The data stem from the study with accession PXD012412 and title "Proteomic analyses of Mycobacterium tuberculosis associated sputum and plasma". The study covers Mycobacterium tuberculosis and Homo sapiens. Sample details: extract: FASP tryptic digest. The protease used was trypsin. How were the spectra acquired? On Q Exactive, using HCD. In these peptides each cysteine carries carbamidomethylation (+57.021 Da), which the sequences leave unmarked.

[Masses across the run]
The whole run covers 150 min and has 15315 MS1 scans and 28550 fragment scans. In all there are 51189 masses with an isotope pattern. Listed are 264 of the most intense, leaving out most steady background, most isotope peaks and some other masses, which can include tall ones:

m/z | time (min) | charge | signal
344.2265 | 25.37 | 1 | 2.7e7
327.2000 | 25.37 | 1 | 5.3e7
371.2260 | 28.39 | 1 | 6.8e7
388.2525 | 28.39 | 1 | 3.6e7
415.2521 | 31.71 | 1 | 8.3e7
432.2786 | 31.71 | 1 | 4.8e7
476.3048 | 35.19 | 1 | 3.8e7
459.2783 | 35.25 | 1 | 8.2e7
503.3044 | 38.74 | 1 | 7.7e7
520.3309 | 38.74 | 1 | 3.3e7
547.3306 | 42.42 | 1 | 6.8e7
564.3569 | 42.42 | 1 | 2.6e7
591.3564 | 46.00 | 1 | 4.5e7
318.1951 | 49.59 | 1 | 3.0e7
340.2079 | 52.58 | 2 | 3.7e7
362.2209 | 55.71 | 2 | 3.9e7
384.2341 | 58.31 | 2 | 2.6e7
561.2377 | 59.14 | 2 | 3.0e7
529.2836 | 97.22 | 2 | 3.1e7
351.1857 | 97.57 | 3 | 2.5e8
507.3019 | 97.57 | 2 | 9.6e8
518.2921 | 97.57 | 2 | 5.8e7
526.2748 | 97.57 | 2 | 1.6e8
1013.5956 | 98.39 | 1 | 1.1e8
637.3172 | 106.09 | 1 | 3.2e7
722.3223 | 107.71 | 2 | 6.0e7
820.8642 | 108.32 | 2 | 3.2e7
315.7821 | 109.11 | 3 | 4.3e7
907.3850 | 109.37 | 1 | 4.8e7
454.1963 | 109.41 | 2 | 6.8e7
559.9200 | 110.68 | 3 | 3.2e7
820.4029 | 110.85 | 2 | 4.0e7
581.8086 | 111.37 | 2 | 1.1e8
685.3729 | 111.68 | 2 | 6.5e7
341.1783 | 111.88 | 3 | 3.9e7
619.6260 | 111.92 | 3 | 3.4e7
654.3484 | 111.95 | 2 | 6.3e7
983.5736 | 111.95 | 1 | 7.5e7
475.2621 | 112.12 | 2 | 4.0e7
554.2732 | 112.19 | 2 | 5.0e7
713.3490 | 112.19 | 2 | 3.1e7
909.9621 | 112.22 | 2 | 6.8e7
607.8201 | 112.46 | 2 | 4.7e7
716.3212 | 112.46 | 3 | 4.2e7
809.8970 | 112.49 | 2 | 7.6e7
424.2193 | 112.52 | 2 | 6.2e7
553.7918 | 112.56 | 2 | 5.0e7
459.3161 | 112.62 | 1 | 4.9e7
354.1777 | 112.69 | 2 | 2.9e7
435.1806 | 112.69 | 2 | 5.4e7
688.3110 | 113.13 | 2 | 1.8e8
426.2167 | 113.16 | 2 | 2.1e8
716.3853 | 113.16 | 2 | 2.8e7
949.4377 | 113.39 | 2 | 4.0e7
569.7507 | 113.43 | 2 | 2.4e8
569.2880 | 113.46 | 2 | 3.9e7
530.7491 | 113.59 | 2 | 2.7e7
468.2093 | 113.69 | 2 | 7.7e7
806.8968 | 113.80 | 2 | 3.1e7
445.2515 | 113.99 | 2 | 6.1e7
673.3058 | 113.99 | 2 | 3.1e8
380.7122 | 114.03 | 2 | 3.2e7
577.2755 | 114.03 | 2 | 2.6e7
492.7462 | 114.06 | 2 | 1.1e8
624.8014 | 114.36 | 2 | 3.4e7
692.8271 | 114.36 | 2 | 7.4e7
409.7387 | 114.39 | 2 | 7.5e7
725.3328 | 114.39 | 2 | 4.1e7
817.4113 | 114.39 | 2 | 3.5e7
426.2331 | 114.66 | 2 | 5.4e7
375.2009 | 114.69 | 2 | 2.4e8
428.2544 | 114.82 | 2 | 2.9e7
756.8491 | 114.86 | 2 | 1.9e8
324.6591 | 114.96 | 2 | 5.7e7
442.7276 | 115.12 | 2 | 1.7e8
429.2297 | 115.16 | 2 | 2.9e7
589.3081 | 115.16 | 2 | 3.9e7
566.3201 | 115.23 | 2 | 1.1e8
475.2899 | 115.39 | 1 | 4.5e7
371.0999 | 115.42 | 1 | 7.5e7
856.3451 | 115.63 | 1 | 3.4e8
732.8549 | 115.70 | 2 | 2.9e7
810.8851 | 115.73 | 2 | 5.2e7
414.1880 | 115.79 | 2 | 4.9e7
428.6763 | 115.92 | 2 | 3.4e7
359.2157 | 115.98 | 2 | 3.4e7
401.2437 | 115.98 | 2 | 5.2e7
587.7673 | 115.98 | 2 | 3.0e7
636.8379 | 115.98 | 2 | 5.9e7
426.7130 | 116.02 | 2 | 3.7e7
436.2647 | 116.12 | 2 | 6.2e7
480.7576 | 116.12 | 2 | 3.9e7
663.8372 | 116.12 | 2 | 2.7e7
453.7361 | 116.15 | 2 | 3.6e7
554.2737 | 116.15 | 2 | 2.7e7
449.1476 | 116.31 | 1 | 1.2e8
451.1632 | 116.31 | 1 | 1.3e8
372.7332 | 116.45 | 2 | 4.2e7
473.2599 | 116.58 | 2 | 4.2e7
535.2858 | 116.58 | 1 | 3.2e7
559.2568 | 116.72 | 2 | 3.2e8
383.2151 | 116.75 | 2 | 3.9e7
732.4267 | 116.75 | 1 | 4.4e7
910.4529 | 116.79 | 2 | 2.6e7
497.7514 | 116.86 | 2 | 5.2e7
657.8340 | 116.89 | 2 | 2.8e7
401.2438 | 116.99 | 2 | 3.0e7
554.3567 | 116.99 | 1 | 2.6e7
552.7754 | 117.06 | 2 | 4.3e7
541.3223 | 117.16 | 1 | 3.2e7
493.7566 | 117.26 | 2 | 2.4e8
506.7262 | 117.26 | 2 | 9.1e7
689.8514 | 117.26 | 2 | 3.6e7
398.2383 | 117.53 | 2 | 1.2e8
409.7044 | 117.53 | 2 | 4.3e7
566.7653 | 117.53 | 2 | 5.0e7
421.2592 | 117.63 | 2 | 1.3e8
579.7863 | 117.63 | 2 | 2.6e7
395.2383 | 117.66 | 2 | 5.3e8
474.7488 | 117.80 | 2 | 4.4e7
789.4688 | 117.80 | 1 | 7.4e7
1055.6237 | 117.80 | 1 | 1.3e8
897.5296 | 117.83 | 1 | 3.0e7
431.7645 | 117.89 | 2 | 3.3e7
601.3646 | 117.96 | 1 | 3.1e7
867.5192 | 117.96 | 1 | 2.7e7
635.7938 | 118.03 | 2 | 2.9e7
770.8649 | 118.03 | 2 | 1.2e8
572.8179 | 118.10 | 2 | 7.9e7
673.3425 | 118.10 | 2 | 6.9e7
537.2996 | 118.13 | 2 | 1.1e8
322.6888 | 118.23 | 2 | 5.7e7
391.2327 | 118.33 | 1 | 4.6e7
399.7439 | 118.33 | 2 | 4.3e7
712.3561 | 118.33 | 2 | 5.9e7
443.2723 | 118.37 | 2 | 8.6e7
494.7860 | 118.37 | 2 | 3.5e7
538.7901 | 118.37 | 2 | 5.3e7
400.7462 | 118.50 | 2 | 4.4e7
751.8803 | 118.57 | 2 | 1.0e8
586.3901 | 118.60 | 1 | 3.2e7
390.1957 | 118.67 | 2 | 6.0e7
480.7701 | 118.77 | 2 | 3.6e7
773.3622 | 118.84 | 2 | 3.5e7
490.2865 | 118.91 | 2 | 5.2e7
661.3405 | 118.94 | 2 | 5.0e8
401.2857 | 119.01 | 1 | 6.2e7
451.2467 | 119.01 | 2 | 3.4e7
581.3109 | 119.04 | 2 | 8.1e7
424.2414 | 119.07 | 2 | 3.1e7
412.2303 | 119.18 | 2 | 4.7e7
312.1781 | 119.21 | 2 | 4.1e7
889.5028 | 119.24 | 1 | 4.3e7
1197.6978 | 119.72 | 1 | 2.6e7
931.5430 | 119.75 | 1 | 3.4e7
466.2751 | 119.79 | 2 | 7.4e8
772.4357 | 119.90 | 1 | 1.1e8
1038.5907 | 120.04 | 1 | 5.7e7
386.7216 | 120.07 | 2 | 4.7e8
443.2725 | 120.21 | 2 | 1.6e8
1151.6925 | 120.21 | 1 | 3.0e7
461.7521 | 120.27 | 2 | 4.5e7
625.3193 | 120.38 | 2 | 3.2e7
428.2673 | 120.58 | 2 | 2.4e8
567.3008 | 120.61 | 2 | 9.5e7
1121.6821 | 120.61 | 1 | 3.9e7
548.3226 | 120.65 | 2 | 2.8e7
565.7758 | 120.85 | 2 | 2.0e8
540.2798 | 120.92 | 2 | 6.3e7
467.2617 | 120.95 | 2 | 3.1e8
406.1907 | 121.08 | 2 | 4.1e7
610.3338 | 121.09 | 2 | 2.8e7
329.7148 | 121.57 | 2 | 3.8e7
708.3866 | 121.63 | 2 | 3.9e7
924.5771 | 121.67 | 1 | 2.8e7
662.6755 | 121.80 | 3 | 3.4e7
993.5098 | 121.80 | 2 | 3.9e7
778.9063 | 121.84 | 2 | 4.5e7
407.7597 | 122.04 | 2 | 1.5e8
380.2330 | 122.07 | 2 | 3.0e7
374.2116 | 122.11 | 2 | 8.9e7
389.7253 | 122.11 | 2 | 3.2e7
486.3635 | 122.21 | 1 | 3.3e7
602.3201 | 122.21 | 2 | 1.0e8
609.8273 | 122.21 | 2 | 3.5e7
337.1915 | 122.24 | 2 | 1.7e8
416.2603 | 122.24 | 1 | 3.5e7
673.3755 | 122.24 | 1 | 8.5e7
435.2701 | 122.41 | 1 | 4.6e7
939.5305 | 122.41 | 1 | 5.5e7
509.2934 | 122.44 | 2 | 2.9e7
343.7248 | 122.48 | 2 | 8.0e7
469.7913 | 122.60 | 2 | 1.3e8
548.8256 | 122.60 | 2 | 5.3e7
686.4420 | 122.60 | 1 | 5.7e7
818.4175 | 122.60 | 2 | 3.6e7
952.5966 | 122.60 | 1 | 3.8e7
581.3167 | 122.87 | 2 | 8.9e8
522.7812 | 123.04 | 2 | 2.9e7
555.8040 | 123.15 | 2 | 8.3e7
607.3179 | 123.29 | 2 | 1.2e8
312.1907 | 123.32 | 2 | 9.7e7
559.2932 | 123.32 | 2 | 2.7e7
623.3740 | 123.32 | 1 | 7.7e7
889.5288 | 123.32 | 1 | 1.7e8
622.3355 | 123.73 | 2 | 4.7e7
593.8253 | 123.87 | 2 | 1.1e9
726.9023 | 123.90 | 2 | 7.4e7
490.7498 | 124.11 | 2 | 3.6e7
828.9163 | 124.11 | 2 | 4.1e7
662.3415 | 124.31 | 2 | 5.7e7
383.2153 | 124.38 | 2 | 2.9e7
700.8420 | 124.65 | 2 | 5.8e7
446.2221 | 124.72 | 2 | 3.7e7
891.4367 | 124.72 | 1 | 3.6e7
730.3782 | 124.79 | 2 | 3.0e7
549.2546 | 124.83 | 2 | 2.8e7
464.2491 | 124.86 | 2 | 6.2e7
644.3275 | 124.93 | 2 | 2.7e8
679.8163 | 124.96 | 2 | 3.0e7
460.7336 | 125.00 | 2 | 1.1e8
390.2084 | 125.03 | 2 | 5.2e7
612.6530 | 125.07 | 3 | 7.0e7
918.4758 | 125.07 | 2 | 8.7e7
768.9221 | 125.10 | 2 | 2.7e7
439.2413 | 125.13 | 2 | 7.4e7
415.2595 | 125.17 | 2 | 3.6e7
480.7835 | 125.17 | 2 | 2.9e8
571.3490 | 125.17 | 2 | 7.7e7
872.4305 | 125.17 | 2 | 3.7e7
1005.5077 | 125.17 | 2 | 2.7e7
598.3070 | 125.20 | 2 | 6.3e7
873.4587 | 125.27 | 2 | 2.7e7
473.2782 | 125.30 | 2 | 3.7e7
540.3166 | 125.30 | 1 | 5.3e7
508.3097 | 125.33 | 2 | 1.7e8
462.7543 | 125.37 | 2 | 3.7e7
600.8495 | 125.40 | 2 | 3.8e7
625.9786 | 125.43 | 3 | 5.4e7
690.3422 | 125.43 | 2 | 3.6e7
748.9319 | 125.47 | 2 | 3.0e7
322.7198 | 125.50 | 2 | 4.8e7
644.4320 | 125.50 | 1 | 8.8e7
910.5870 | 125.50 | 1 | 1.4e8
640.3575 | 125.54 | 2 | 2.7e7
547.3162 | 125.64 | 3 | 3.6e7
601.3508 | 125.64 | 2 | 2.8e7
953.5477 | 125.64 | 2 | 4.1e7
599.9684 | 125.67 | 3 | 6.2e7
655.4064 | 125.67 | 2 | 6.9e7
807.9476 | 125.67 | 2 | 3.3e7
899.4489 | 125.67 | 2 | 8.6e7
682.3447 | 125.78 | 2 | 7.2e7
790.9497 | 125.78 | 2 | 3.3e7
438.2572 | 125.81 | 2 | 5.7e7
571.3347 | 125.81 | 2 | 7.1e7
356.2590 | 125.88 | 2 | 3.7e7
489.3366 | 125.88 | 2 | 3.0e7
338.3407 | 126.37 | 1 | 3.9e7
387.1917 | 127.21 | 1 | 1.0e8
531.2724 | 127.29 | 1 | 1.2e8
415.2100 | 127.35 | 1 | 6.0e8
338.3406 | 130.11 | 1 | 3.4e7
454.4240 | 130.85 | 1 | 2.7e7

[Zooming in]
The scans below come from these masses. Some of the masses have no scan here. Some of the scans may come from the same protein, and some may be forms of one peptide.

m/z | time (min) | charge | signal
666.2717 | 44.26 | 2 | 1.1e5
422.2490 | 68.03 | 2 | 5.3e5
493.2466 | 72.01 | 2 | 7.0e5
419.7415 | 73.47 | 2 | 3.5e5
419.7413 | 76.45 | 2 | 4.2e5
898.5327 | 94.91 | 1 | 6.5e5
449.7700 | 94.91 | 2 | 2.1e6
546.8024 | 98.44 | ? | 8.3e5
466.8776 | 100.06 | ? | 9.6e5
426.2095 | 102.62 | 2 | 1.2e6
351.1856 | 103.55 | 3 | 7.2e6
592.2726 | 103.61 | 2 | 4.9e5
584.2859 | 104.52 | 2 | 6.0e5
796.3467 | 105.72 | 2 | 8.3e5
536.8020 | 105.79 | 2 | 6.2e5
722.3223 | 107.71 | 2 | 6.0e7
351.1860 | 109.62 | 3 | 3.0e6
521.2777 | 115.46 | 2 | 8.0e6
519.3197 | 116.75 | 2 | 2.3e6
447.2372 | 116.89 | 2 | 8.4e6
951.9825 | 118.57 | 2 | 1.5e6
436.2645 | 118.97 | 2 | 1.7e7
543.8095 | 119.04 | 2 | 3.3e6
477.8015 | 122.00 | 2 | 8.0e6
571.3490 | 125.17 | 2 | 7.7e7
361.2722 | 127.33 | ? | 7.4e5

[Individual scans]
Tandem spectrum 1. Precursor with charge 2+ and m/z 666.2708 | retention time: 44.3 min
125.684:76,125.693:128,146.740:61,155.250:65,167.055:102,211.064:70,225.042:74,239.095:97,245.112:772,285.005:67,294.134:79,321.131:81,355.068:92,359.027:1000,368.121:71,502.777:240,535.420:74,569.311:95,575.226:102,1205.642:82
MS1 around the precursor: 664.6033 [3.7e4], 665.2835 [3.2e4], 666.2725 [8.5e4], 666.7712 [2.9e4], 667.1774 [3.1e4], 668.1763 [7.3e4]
Shortlist:
  YGPPCPSCPAPE [about even, 60%]
  anything else [about even, 40%]
Source protein: Immunoglobulin heavy constant gamma 4 (IGHG4, P01861), if the peptide is right
Peak annotations: {"y2": 245.112, "b5": 575.226}

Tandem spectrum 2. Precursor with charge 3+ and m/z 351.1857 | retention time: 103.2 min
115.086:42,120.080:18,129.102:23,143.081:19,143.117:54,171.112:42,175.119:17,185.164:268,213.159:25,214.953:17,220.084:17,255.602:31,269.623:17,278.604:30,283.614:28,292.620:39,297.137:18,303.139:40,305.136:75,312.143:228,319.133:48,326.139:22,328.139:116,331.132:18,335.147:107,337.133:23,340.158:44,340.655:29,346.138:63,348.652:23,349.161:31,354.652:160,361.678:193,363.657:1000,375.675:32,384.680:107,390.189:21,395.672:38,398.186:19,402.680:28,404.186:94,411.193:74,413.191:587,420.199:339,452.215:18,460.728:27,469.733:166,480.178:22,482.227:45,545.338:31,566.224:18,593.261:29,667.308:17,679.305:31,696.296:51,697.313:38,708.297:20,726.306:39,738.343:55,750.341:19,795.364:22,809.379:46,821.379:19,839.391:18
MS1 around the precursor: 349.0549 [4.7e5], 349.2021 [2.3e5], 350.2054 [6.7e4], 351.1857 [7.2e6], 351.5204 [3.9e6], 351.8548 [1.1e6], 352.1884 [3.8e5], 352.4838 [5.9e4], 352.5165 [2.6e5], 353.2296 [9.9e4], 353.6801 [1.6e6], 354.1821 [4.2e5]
Shortlist: not identified

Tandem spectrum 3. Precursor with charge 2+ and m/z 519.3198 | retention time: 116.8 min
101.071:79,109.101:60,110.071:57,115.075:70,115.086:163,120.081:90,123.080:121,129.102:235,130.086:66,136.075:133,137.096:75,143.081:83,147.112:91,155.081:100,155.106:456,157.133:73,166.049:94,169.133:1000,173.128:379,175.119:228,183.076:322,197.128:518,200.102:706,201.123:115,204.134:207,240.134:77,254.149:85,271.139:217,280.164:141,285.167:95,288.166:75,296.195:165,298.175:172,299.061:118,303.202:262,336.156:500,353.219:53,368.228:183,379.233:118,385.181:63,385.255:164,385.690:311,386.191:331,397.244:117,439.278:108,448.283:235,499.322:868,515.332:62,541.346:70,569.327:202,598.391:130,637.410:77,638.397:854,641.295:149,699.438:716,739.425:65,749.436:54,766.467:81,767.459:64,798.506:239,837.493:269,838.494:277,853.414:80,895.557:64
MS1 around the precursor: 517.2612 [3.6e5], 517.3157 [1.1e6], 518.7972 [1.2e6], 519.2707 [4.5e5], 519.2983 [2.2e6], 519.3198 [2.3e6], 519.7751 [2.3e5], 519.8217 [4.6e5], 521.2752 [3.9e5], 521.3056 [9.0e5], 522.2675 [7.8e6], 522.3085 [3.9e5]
Shortlist:
  AAPVTVPVVGK [almost certain, 99%]
Source protein: Titin (TTN, Q8WZ42)
Peak annotations: {"a2": 115.086, "y1-H2O": 129.102, "y1-NH3": 130.086, "b2": 143.081, "y1": 147.112, "y2": 204.134, "b3": 240.134, "internal PVT-H2O": 280.164, "internal VPV": 296.195, "internal PVT": 298.175, "y3": 303.202, "internal PVVG": 353.219, "internal PVTV": 397.244, "y9-H2O^2+": 439.278, "y9^2+": 448.283, "y5": 499.322, "y6": 598.391, "y7": 699.438, "y8": 798.506, "y9": 895.557}

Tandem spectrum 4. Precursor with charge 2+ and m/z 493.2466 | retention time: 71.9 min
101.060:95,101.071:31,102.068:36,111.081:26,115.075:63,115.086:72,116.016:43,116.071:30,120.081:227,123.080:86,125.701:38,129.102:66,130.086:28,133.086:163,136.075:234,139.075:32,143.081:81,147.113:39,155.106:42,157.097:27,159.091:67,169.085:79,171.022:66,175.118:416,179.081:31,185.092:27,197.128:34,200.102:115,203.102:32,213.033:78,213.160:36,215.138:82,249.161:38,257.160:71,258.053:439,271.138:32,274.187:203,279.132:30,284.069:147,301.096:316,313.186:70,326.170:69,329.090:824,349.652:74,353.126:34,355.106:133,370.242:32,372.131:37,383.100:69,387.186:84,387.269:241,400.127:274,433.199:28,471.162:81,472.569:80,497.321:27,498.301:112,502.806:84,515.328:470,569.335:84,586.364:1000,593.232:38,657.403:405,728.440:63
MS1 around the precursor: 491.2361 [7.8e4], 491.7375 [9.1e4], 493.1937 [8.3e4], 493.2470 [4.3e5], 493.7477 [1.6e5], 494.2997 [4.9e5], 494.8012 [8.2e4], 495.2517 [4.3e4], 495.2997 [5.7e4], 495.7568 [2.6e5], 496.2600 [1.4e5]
Shortlist:
  CN[-17.0265]AAAQLVR [highly likely, 90%]
Source protein: Titin (TTN, Q8WZ42)
Peak annotations: {"imm(Q)": 101.071, "internal AA-CO": 115.086, "internal AA": 143.081, "y1": 175.118, "internal AQ": 200.102, "internal LV": 213.160, "y2-NH3": 257.160, "b2": 258.053, "internal AAQ": 271.138, "y2": 274.187, "a3": 301.096, "internal AQL": 313.186, "b3": 329.090, "y3-NH3": 370.242, "a4": 372.131, "b4-NH3": 383.100, "y3": 387.269, "b4": 400.127, "b5": 471.162, "y4-H2O": 497.321, "y4-NH3": 498.301, "y4": 515.328, "y5-NH3": 569.335, "y5": 586.364, "y6": 657.403, "y7": 728.440}

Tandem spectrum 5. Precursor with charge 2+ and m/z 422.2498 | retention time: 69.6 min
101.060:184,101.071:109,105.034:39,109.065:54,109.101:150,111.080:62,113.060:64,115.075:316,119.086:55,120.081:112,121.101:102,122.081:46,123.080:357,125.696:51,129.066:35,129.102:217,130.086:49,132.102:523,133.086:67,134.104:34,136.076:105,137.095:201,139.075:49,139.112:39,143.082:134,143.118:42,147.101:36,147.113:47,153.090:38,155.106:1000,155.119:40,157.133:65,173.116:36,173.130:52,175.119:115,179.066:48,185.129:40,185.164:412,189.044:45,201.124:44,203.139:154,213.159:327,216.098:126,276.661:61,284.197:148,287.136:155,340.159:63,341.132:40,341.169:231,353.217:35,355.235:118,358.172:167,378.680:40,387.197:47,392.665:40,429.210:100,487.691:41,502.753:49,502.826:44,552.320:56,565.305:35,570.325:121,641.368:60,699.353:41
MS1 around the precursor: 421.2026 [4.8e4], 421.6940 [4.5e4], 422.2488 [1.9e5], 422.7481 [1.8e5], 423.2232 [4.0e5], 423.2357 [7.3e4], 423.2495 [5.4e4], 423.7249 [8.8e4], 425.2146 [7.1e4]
Shortlist:
  LVAASQAAL [almost certain, 99%]
Source protein: Albumin (ALB, P02768)
Peak annotations: {"imm(Q)": 101.071, "y1": 132.102, "y2-H2O": 185.129, "a2": 185.164, "y2": 203.139, "b2": 213.159, "b3": 284.197, "internal ASQ": 287.136, "b4": 355.235, "internal AASQ": 358.172, "b6-H2O": 552.320, "b6": 570.325, "b7": 641.368}

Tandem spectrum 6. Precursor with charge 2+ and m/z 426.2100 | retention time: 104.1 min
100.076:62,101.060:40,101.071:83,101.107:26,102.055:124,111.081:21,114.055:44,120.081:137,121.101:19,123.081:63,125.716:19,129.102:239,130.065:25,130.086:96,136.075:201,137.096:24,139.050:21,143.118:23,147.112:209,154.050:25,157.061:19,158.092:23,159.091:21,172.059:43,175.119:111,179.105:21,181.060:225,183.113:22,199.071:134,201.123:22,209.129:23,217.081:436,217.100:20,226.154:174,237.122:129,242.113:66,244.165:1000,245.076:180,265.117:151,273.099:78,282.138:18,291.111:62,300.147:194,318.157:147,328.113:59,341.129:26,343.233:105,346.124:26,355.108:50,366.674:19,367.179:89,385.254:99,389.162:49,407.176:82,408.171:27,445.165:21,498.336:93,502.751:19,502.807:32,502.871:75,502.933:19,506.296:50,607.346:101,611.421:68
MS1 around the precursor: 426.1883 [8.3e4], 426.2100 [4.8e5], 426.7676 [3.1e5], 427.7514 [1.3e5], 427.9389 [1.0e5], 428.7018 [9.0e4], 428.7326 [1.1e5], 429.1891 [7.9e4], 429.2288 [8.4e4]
Shortlist:
  DETYVPK [almost certain, 98%]
Source protein: Albumin (ALB, P02768)
Peak annotations: {"imm(K)": 101.107, "imm(E)": 102.055, "y1-H2O": 129.102, "y1-NH3": 130.086, "imm(Y)": 136.075, "y1": 147.112, "a2": 217.081, "y2-H2O": 226.154, "internal TY-CO": 237.122, "y2": 244.165, "b2": 245.076, "internal TY": 265.117, "b3-H2O": 328.113, "y3": 343.233, "b3": 346.124, "y4": 506.296, "y5": 607.346}

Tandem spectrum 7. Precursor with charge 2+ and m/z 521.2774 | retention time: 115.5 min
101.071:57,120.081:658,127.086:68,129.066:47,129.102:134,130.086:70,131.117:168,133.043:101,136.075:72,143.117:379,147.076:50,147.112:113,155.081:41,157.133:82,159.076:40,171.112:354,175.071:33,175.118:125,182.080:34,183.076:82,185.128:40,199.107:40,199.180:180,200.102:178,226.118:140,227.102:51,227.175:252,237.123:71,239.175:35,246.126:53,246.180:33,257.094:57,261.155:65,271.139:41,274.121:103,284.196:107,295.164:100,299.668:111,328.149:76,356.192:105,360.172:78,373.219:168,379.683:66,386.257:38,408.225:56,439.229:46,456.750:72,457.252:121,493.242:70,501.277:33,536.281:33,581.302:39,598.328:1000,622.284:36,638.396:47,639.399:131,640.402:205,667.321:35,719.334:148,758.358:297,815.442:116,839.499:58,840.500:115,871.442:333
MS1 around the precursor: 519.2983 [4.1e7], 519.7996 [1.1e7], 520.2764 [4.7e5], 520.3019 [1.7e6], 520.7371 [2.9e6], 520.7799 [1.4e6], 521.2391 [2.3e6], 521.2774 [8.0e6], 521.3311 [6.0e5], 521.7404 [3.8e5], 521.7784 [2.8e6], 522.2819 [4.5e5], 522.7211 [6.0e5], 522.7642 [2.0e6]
Shortlist:
  AVLCPQPTR [almost certain, 99%]
Source protein: Ras-related C3 botulinum toxin substrate 2 (RAC2, P15153)
Peak annotations: {"imm(Q)": 101.071, "imm(C(cam))": 133.043, "a2": 143.117, "b2": 171.112, "y1": 175.118, "b3": 284.196, "y5^2+": 299.668, "y3-NH3": 356.192, "y3": 373.219, "y6^2+": 379.683, "y4": 501.277, "y5-NH3": 581.302, "y5": 598.328, "y6": 758.358, "y7": 871.442}

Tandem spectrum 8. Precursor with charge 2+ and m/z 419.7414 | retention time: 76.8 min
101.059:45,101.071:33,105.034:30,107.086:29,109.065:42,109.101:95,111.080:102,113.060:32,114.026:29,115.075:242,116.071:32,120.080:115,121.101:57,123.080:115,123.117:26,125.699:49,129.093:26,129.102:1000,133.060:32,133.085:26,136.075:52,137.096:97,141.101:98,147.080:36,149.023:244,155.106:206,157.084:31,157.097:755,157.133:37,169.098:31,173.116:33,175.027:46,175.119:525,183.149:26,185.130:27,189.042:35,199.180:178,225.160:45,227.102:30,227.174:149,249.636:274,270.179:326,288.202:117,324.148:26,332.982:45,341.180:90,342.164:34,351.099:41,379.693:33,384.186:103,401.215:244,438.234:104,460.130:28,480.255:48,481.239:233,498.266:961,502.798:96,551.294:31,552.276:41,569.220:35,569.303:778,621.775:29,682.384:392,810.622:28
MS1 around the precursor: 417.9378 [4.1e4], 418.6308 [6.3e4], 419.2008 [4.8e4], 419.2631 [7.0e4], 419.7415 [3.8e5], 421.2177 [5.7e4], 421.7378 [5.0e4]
Shortlist: no confident match

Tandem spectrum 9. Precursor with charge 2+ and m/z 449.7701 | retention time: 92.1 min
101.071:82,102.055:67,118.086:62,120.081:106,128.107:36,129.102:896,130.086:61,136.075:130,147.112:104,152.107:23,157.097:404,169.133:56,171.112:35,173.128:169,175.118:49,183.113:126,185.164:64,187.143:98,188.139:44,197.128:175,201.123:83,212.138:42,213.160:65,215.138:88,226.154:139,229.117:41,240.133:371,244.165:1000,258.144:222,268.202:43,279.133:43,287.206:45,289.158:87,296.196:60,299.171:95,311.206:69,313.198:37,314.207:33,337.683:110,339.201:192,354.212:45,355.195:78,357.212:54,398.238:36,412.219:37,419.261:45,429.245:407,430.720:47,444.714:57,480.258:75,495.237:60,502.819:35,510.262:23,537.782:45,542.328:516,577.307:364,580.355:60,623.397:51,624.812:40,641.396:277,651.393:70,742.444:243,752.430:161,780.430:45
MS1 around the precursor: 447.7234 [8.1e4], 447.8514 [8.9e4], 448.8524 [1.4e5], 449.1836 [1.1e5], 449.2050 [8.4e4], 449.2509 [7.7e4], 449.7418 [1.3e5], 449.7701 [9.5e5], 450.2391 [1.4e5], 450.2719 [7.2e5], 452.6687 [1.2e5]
Shortlist:
  EKPPKATK [highly likely, 85%]
  anything else [less likely, 15%]
Source protein: Adipocyte enhancer-binding protein 1 (AEBP1, Q8IUX7)
Peak annotations: {"a1": 102.055, "y1-H2O": 129.102, "y1-NH3": 130.086, "y1": 147.112, "b2-H2O": 240.133, "b2": 258.144, "b3": 355.195, "b5": 580.355, "y6-H2O": 623.397, "y6": 641.396, "b6": 651.393, "b7": 752.430}

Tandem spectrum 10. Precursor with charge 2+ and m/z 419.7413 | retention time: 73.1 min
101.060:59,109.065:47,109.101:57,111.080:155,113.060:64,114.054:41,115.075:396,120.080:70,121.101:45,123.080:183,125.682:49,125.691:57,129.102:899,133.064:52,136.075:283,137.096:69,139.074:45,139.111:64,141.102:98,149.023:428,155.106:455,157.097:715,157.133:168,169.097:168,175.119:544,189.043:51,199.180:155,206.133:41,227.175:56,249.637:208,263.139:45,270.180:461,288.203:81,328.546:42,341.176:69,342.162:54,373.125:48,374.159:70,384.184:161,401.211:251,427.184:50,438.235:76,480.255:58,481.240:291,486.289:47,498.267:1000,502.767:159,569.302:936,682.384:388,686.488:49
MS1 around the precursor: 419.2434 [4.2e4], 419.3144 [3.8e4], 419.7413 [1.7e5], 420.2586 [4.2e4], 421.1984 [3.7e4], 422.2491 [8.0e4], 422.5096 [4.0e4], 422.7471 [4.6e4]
Shortlist: not identified

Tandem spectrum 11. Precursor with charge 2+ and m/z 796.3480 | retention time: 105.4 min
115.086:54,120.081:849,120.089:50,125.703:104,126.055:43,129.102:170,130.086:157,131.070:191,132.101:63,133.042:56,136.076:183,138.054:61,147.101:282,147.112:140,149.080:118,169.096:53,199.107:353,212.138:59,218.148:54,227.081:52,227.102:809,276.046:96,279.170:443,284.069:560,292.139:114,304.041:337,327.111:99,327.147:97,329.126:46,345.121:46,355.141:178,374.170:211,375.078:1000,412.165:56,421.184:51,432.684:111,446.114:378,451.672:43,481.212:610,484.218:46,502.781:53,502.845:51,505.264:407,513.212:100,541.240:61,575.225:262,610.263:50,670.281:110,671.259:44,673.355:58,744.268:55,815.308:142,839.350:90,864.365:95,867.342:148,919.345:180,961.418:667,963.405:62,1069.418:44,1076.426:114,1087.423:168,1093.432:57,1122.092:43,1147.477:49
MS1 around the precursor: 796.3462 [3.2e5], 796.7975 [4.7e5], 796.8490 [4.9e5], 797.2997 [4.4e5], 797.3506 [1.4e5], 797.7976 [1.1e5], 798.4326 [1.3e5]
Shortlist:
  YGPPCPSCPAPEFL [highly likely, 85%]
  anything else [less likely, 15%]
Source protein: Immunoglobulin heavy constant gamma 4 (IGHG4, P01861)
Peak annotations: {"imm(F)": 120.081, "y1": 132.101, "imm(C(cam))": 133.042, "imm(Y)": 136.076, "y2": 279.170, "internal CPS-H2O": 327.111, "internal CPA": 329.126, "internal CPS": 345.121, "internal PPC": 355.141, "internal PEF": 374.170, "internal GPPC": 412.165, "y4": 505.264, "internal PSCPA": 513.212, "b5": 575.225, "internal PSCPAP": 610.263, "y6": 673.355, "b8": 919.345, "b10-H2O": 1069.418, "b10": 1087.423}

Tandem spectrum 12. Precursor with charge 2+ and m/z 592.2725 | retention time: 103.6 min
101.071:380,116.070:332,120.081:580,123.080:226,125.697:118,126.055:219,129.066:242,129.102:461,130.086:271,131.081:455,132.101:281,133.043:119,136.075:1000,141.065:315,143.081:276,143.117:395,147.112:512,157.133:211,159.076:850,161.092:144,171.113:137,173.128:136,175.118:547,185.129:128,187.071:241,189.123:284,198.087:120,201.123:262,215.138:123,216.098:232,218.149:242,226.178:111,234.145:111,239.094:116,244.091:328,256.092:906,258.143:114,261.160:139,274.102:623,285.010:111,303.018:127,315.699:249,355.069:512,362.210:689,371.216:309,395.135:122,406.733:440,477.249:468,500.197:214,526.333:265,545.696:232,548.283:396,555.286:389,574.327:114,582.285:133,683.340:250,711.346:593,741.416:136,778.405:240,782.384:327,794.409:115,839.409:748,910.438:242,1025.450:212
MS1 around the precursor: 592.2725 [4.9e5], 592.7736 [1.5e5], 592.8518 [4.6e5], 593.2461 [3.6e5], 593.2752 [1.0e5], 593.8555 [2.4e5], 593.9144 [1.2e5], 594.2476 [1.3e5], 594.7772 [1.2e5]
Shortlist:
  ASDAGAYACVAK [almost certain, 99%]
Source protein: Myotilin (MYOT, Q9UBF9)
Peak annotations: {"internal AG-CO": 101.071, "internal AG": 129.066, "y1-H2O": 129.102, "y1-NH3": 130.086, "a2": 131.081, "imm(C(cam))": 133.043, "imm(Y)": 136.075, "b2-H2O": 141.065, "internal VA-CO": 143.117, "y1": 147.112, "b2": 159.076, "internal VA": 171.113, "internal DA": 187.071, "y2-NH3": 201.123, "y2": 218.149, "internal DAG": 244.091, "b3-H2O": 256.092, "b3": 274.102, "internal YAC": 395.135, "y4": 477.249, "y5": 548.283, "y6": 711.346, "y7": 782.384, "y8": 839.409, "y9": 910.438}

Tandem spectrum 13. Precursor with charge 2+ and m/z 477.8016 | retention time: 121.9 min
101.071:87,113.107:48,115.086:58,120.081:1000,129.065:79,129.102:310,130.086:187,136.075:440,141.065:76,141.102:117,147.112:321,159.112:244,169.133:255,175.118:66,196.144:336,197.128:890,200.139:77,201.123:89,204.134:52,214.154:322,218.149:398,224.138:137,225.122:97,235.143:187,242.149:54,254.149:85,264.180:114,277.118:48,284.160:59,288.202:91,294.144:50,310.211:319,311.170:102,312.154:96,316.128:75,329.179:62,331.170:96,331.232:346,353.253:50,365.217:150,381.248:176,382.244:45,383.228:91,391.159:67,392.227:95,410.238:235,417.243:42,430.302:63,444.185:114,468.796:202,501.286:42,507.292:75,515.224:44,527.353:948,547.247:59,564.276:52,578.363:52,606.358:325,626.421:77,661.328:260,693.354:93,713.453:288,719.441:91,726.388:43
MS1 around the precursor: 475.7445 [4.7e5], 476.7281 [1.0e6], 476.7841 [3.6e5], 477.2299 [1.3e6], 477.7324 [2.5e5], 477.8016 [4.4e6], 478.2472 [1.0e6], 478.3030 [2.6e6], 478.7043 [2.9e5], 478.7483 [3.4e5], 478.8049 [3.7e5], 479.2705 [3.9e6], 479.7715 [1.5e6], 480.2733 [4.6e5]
Shortlist:
  QLSVPVIAK [almost certain, 99%]
Source protein: Titin (TTN, Q8WZ42)
Peak annotations: {"a1": 101.071, "y1-H2O": 129.102, "y1-NH3": 130.086, "y1": 147.112, "internal VP-CO": 169.133, "internal VP": 197.128, "y2-H2O": 200.139, "y2-NH3": 201.123, "a2": 214.154, "y2": 218.149, "b2-H2O": 224.138, "b2-NH3": 225.122, "b2": 242.149, "y5^2+": 264.180, "internal SVP": 284.160, "internal PVI": 310.211, "b3-H2O": 311.170, "b3-NH3": 312.154, "b3": 329.179, "y3": 331.232, "internal PVIA": 381.248, "internal SVPV": 383.228, "b4-H2O": 410.238, "y4": 430.302, "precursor-H2O^2+": 468.796, "b5-H2O": 507.292, "y5": 527.353, "b6-H2O": 606.358, "y6": 626.421, "y7": 713.453, "b7-H2O": 719.441}

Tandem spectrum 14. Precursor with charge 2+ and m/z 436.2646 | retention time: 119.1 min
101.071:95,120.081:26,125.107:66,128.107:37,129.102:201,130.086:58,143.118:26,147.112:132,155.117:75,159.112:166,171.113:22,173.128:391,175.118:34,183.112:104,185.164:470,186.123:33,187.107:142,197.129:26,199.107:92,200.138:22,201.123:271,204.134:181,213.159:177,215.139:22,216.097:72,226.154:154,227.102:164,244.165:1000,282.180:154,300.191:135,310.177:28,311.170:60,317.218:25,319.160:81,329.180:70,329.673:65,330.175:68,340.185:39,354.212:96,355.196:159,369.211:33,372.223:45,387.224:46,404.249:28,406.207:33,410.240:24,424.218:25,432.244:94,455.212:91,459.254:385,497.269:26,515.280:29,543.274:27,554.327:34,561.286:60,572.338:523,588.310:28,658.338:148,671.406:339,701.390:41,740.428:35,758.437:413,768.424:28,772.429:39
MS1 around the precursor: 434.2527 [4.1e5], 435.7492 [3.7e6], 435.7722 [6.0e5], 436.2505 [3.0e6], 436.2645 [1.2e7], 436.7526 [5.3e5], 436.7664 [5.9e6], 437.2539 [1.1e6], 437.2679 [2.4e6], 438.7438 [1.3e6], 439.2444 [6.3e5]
Shortlist:
  TVVAPVSAK [less likely, 30%]
  anything else [more likely than not, 70%]
Source protein: Acyl-CoA dehydrogenase FadE19 (fadE19, A0A2I7W9Q9, Mycobacterium tuberculosis), if the peptide is right
Peak annotations: {"y1-H2O": 129.102, "y1-NH3": 130.086, "y1": 147.112, "a2": 173.128, "b2-H2O": 183.112, "y2-H2O": 200.138, "b2": 201.123, "b3-H2O": 282.180, "b3": 300.191, "internal APVS": 355.196, "y4-NH3": 387.224, "y4": 404.249, "y6-H2O": 554.327, "y6": 572.338, "y7": 671.406}

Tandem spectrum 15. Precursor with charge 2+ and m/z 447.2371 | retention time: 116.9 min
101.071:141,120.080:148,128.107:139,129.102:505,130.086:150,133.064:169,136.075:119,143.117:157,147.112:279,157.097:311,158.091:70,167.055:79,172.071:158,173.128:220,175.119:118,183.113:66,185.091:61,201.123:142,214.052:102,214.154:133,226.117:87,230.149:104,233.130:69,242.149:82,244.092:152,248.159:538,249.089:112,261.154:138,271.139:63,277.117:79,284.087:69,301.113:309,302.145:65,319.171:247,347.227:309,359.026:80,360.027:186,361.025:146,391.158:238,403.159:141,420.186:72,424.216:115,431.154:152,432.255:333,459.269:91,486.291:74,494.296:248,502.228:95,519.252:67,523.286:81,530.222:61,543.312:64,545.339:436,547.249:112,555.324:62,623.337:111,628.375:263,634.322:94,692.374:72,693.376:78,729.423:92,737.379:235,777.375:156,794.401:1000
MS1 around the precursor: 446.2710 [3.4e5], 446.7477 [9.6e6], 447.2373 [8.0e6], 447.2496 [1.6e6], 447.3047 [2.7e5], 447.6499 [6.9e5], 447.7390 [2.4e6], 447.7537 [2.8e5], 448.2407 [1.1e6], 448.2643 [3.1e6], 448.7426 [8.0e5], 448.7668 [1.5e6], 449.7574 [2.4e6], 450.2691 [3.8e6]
Shortlist:
  VGNEFVTK [almost certain, 99%]
Source protein: Myosin-4 (MYH4, Q9Y623)
Peak annotations: {"imm(F)": 120.080, "a2": 129.102, "y1-NH3": 130.086, "y1": 147.112, "b2": 157.097, "internal GN": 172.071, "y2-H2O": 230.149, "internal NE": 244.092, "y2": 248.159, "b3": 271.139, "internal EF": 277.117, "internal GNE": 301.113, "y3": 347.227, "internal NEF": 391.158, "y4": 494.296, "a5": 519.252, "b5-NH3": 530.222, "b5": 547.249, "y5": 623.337, "y6": 737.379, "y7-NH3": 777.375, "y7": 794.401}
Further peaks fit a co-eluting peptide: VTM[+15.9949]LISGR (2+), giving y1 175.119, b2 201.123, y3 319.171, y4 432.255, y5 545.339, y6 692.374

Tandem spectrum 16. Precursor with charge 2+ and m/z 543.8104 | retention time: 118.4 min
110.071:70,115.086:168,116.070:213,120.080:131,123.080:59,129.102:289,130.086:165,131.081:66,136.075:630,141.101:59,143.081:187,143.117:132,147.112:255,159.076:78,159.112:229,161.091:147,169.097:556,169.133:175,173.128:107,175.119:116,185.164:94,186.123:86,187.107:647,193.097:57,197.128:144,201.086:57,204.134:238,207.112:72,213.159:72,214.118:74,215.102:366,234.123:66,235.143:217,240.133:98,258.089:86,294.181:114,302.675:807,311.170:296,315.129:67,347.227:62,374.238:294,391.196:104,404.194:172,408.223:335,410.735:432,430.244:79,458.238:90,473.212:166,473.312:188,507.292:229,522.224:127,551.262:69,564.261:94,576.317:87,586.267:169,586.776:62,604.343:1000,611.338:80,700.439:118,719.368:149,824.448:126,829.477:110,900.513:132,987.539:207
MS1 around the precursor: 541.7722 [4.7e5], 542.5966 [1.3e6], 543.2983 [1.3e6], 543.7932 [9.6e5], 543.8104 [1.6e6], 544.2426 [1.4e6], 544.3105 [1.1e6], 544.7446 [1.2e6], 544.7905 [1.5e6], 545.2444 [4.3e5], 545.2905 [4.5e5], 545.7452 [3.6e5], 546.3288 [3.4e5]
Shortlist:
  VSAENIVGIGK [almost certain, 99%]
Source protein: Titin (TTN, Q8WZ42)
Peak annotations: {"y1-H2O": 129.102, "y1-NH3": 130.086, "y1": 147.112, "a2": 159.112, "b2-H2O": 169.097, "y2-H2O": 186.123, "b2": 187.107, "y2": 204.134, "b3-H2O": 240.133, "internal AEN": 315.129, "y4": 374.238, "y7": 700.439, "y8": 829.477, "y9": 900.513, "y10": 987.539}

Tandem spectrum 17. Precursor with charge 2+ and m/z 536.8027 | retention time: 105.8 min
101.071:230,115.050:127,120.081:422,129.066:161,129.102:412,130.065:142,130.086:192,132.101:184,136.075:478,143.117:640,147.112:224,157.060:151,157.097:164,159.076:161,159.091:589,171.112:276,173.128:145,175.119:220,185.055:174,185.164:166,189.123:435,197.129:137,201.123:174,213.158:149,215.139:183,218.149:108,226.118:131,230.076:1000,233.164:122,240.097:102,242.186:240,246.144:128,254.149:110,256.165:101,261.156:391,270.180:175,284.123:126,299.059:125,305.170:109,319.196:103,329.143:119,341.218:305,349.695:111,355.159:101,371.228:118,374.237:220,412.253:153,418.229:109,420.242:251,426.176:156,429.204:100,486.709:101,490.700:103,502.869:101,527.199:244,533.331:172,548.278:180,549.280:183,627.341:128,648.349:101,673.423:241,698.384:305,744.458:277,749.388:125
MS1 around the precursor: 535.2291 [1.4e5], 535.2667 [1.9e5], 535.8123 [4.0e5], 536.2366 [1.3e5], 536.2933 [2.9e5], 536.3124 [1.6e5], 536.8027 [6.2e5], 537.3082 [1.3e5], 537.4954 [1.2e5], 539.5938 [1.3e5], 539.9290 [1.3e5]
Shortlist:
  NN[+0.9840]VASLVINK [more likely than not, 75%]
  N[+0.9840]NVASLVINK [less likely, 20%]
The site of the modification is ambiguous.
Source protein: Titin (TTN, Q8WZ42)
Peak annotations (first sequence): {"y1-H2O": 129.102, "y1-NH3": 130.086, "y1": 147.112, "b2": 230.076, "y2": 261.156, "b3": 329.143, "y3": 374.237, "y6": 673.423, "y7": 744.458}

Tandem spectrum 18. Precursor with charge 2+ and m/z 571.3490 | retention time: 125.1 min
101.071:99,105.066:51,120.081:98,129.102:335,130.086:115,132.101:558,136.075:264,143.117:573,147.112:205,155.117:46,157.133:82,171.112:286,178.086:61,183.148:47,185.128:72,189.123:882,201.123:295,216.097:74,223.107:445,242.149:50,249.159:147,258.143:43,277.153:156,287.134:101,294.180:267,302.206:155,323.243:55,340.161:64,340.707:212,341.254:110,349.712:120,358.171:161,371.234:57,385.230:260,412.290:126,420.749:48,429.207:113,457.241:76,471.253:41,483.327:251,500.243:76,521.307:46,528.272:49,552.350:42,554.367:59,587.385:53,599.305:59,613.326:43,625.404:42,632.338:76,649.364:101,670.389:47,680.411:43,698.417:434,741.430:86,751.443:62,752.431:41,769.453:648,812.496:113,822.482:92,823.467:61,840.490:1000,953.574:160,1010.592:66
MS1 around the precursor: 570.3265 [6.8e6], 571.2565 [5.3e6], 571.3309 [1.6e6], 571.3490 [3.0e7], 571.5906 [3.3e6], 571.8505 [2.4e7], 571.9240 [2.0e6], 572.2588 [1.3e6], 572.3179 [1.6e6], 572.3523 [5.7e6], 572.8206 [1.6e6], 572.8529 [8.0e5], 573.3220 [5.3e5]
Shortlist:
  KLVAASQAALGL [almost certain, 99%]
Source protein: Albumin (ALB, P02768)
Peak annotations: {"imm(Q)": 101.071, "y1": 132.101, "internal AL-CO": 157.133, "y2-H2O": 171.112, "internal AL": 185.128, "y2": 189.123, "internal SQ": 216.097, "internal VAA": 242.149, "internal ASQ": 287.134, "y3": 302.206, "b3-H2O": 323.243, "b7-H2O^2+": 340.707, "b3": 341.254, "b7^2+": 349.712, "internal AASQ": 358.171, "b8^2+": 385.230, "b4": 412.290, "b9^2+": 420.749, "b5": 483.327, "b6-H2O": 552.350, "b7-H2O": 680.411, "b7": 698.417, "b8-H2O": 751.443, "b8-NH3": 752.431, "b8": 769.453, "a9": 812.496, "b9-H2O": 822.482, "b9-NH3": 823.467, "b9": 840.490, "b10": 953.574, "b11": 1010.592}

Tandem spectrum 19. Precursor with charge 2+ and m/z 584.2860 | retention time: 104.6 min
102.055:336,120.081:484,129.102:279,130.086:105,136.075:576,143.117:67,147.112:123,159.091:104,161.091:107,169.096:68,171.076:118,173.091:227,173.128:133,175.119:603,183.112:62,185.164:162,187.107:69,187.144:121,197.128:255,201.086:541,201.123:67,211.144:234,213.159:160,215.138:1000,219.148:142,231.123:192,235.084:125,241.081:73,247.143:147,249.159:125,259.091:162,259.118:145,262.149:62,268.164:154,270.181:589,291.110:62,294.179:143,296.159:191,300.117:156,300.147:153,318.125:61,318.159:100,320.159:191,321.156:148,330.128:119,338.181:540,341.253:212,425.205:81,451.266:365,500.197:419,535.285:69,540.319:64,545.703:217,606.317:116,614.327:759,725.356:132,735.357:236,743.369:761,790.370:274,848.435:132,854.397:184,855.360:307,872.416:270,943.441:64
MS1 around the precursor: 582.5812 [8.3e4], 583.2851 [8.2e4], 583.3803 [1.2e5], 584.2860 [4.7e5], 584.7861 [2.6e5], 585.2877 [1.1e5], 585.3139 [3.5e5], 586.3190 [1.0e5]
Shortlist:
  [-17.0265]-QLAEEYLYR [almost certain, 99%]
Source protein: Matrix metalloproteinase-9 (MMP9, P14780)
Peak annotations: {"imm(E)": 102.055, "imm(Y)": 136.075, "y1": 175.119, "a2": 197.128, "a3": 268.164, "b3": 296.159, "y2-NH3": 321.156, "internal AEE": 330.128, "y2": 338.181, "b4": 425.205, "y3": 451.266, "y4": 614.327, "y5-H2O": 725.356, "y5": 743.369, "y6-H2O": 854.397, "y6": 872.416, "y7": 943.441}

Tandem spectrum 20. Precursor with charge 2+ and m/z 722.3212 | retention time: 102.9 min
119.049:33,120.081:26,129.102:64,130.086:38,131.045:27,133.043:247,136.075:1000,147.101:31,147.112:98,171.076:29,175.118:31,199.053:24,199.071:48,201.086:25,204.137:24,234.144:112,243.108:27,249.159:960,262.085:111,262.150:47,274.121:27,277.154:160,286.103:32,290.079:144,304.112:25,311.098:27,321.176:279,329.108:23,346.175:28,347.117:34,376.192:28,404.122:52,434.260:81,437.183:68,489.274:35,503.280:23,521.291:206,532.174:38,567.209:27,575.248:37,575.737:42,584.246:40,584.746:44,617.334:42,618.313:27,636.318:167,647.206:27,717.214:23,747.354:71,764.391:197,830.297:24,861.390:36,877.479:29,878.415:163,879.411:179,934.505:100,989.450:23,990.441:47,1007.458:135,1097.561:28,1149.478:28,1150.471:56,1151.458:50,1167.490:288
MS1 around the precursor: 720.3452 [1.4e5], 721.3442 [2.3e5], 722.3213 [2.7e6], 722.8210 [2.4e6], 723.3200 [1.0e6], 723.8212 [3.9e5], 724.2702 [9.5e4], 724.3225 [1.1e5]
Shortlist:
  YICENQDSISSK [almost certain, 99%]
Source protein: Albumin (ALB, P02768)
Peak annotations: {"y1-H2O": 129.102, "y1-NH3": 130.086, "imm(C(cam))": 133.043, "imm(Y)": 136.075, "y1": 147.112, "y2": 234.144, "internal NQ": 243.108, "a2": 249.159, "internal CE-CO": 262.085, "internal IC": 274.121, "b2": 277.154, "internal CE": 290.079, "y3": 321.176, "internal CEN": 404.122, "y4": 434.260, "b3": 437.183, "y5-H2O": 503.280, "y5": 521.291, "y10-H2O^2+": 575.248, "y10-NH3^2+": 575.737, "y10^2+": 584.246, "y10^2+ M+1": 584.746, "y6-H2O": 618.313, "y6": 636.318, "y7-NH3": 747.354, "y8-NH3": 861.390, "y8": 878.415, "y8 M+1": 879.411, "y9-H2O": 989.450, "y9-NH3": 990.441, "y9": 1007.458, "y10-H2O": 1149.478, "y10-NH3": 1150.471, "y10": 1167.490}

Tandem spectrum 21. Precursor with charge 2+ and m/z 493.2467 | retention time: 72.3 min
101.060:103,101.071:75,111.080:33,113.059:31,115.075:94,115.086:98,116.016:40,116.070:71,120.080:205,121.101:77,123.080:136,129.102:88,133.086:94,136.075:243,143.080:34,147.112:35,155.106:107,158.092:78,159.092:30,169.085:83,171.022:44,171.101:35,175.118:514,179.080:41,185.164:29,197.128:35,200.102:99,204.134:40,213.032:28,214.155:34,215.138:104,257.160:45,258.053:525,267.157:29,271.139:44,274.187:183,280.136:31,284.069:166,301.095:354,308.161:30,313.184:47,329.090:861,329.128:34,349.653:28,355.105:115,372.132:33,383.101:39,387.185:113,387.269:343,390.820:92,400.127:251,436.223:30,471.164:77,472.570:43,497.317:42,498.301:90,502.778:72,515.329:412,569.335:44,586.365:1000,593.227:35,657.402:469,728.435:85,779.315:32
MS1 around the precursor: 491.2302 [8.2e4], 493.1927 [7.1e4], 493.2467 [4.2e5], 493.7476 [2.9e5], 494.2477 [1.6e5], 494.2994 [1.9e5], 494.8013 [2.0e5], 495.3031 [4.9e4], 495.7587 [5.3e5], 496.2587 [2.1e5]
Same precursor as scan 4 and at about the same time. Recurring here: that scan's b5, y1, y2, y3, y4, y5, y6 and y7.
Shortlist:
  CN[-17.0265]AAAQLVR [highly likely, 90%]
Source protein: Titin (TTN, Q8WZ42)
Peak annotations: {"imm(Q)": 101.071, "internal AA-CO": 115.086, "internal AA": 143.080, "y1-NH3": 158.092, "y1": 175.118, "internal AQ": 200.102, "y2-NH3": 257.160, "b2": 258.053, "internal AAQ": 271.139, "y2": 274.187, "a3": 301.095, "internal AQL": 313.184, "b3": 329.090, "a4": 372.132, "b4-NH3": 383.101, "y3": 387.269, "b4": 400.127, "b5": 471.164, "y4-H2O": 497.317, "y4-NH3": 498.301, "y4": 515.329, "y5-NH3": 569.335, "y5": 586.365, "y6": 657.402, "y7": 728.435}

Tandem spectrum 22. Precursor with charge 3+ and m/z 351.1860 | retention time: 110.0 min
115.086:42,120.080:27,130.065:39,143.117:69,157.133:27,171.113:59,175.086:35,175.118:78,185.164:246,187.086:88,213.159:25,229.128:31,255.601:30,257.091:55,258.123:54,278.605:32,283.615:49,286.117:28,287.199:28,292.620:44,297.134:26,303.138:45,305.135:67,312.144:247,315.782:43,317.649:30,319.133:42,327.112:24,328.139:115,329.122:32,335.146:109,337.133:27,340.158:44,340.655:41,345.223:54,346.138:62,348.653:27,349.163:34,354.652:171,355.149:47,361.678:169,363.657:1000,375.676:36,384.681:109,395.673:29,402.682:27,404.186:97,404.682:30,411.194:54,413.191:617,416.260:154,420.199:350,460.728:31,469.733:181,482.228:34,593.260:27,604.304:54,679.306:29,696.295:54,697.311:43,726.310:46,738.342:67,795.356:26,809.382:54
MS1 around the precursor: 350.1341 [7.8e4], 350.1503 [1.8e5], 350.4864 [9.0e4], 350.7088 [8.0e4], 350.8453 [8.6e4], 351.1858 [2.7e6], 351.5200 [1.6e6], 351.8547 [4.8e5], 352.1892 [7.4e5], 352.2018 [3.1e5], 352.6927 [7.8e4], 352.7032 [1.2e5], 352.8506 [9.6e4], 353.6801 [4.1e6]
Shortlist: no confident match

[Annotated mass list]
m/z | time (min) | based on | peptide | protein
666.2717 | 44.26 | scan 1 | YGPPCPSCPAPE (uncertain) | IGHG4, if the peptide is right
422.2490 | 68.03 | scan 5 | LVAASQAAL | ALB
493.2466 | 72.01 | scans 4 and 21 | CN[-17.0265]AAAQLVR | TTN
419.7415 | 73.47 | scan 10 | unassigned | -
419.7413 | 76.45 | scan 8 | unassigned | -
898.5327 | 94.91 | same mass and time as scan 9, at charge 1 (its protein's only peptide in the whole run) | EKPPKATK | AEBP1 (rests on one peptide)
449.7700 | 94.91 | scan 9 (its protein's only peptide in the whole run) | EKPPKATK | AEBP1 (rests on one peptide)
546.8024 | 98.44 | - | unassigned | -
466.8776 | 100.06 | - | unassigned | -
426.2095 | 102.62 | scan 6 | DETYVPK | ALB
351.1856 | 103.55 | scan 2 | unassigned | -
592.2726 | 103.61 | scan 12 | ASDAGAYACVAK | MYOT
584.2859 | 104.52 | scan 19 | [-17.0265]-QLAEEYLYR | MMP9
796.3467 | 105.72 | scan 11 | YGPPCPSCPAPEFL | IGHG4
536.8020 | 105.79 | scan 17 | NN[+0.9840]VASLVINK (site uncertain) | TTN
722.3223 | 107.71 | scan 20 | YICENQDSISSK | ALB
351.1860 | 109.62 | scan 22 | unassigned | -
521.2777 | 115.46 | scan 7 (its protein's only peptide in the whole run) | AVLCPQPTR | RAC2 (rests on one peptide)
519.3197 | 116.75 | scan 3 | AAPVTVPVVGK | TTN
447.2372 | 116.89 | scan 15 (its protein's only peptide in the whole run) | VGNEFVTK | MYH4 (rests on one peptide)
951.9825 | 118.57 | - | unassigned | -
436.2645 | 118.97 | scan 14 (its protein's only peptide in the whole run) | TVVAPVSAK (only a guess) | fadE19, if the peptide is right (rests on one peptide)
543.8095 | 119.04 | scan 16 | VSAENIVGIGK | TTN
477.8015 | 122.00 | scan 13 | QLSVPVIAK | TTN
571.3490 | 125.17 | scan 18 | KLVAASQAALGL | ALB
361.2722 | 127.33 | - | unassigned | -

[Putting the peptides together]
- Scans 3, 4, 13, 16, 17 and 21: 5 peptides of Titin (TTN, Q8WZ42). These scans cover residues 7999-8008, 11972-11982, 19478-19486, 23061-23069 and 23342-23352 of its 34350 residues.
- Scans 5, 6, 18 and 20: 4 peptides of Albumin (ALB, P02768). These scans cover residues 287-298, 518-524 and 598-609 of its 609 residues.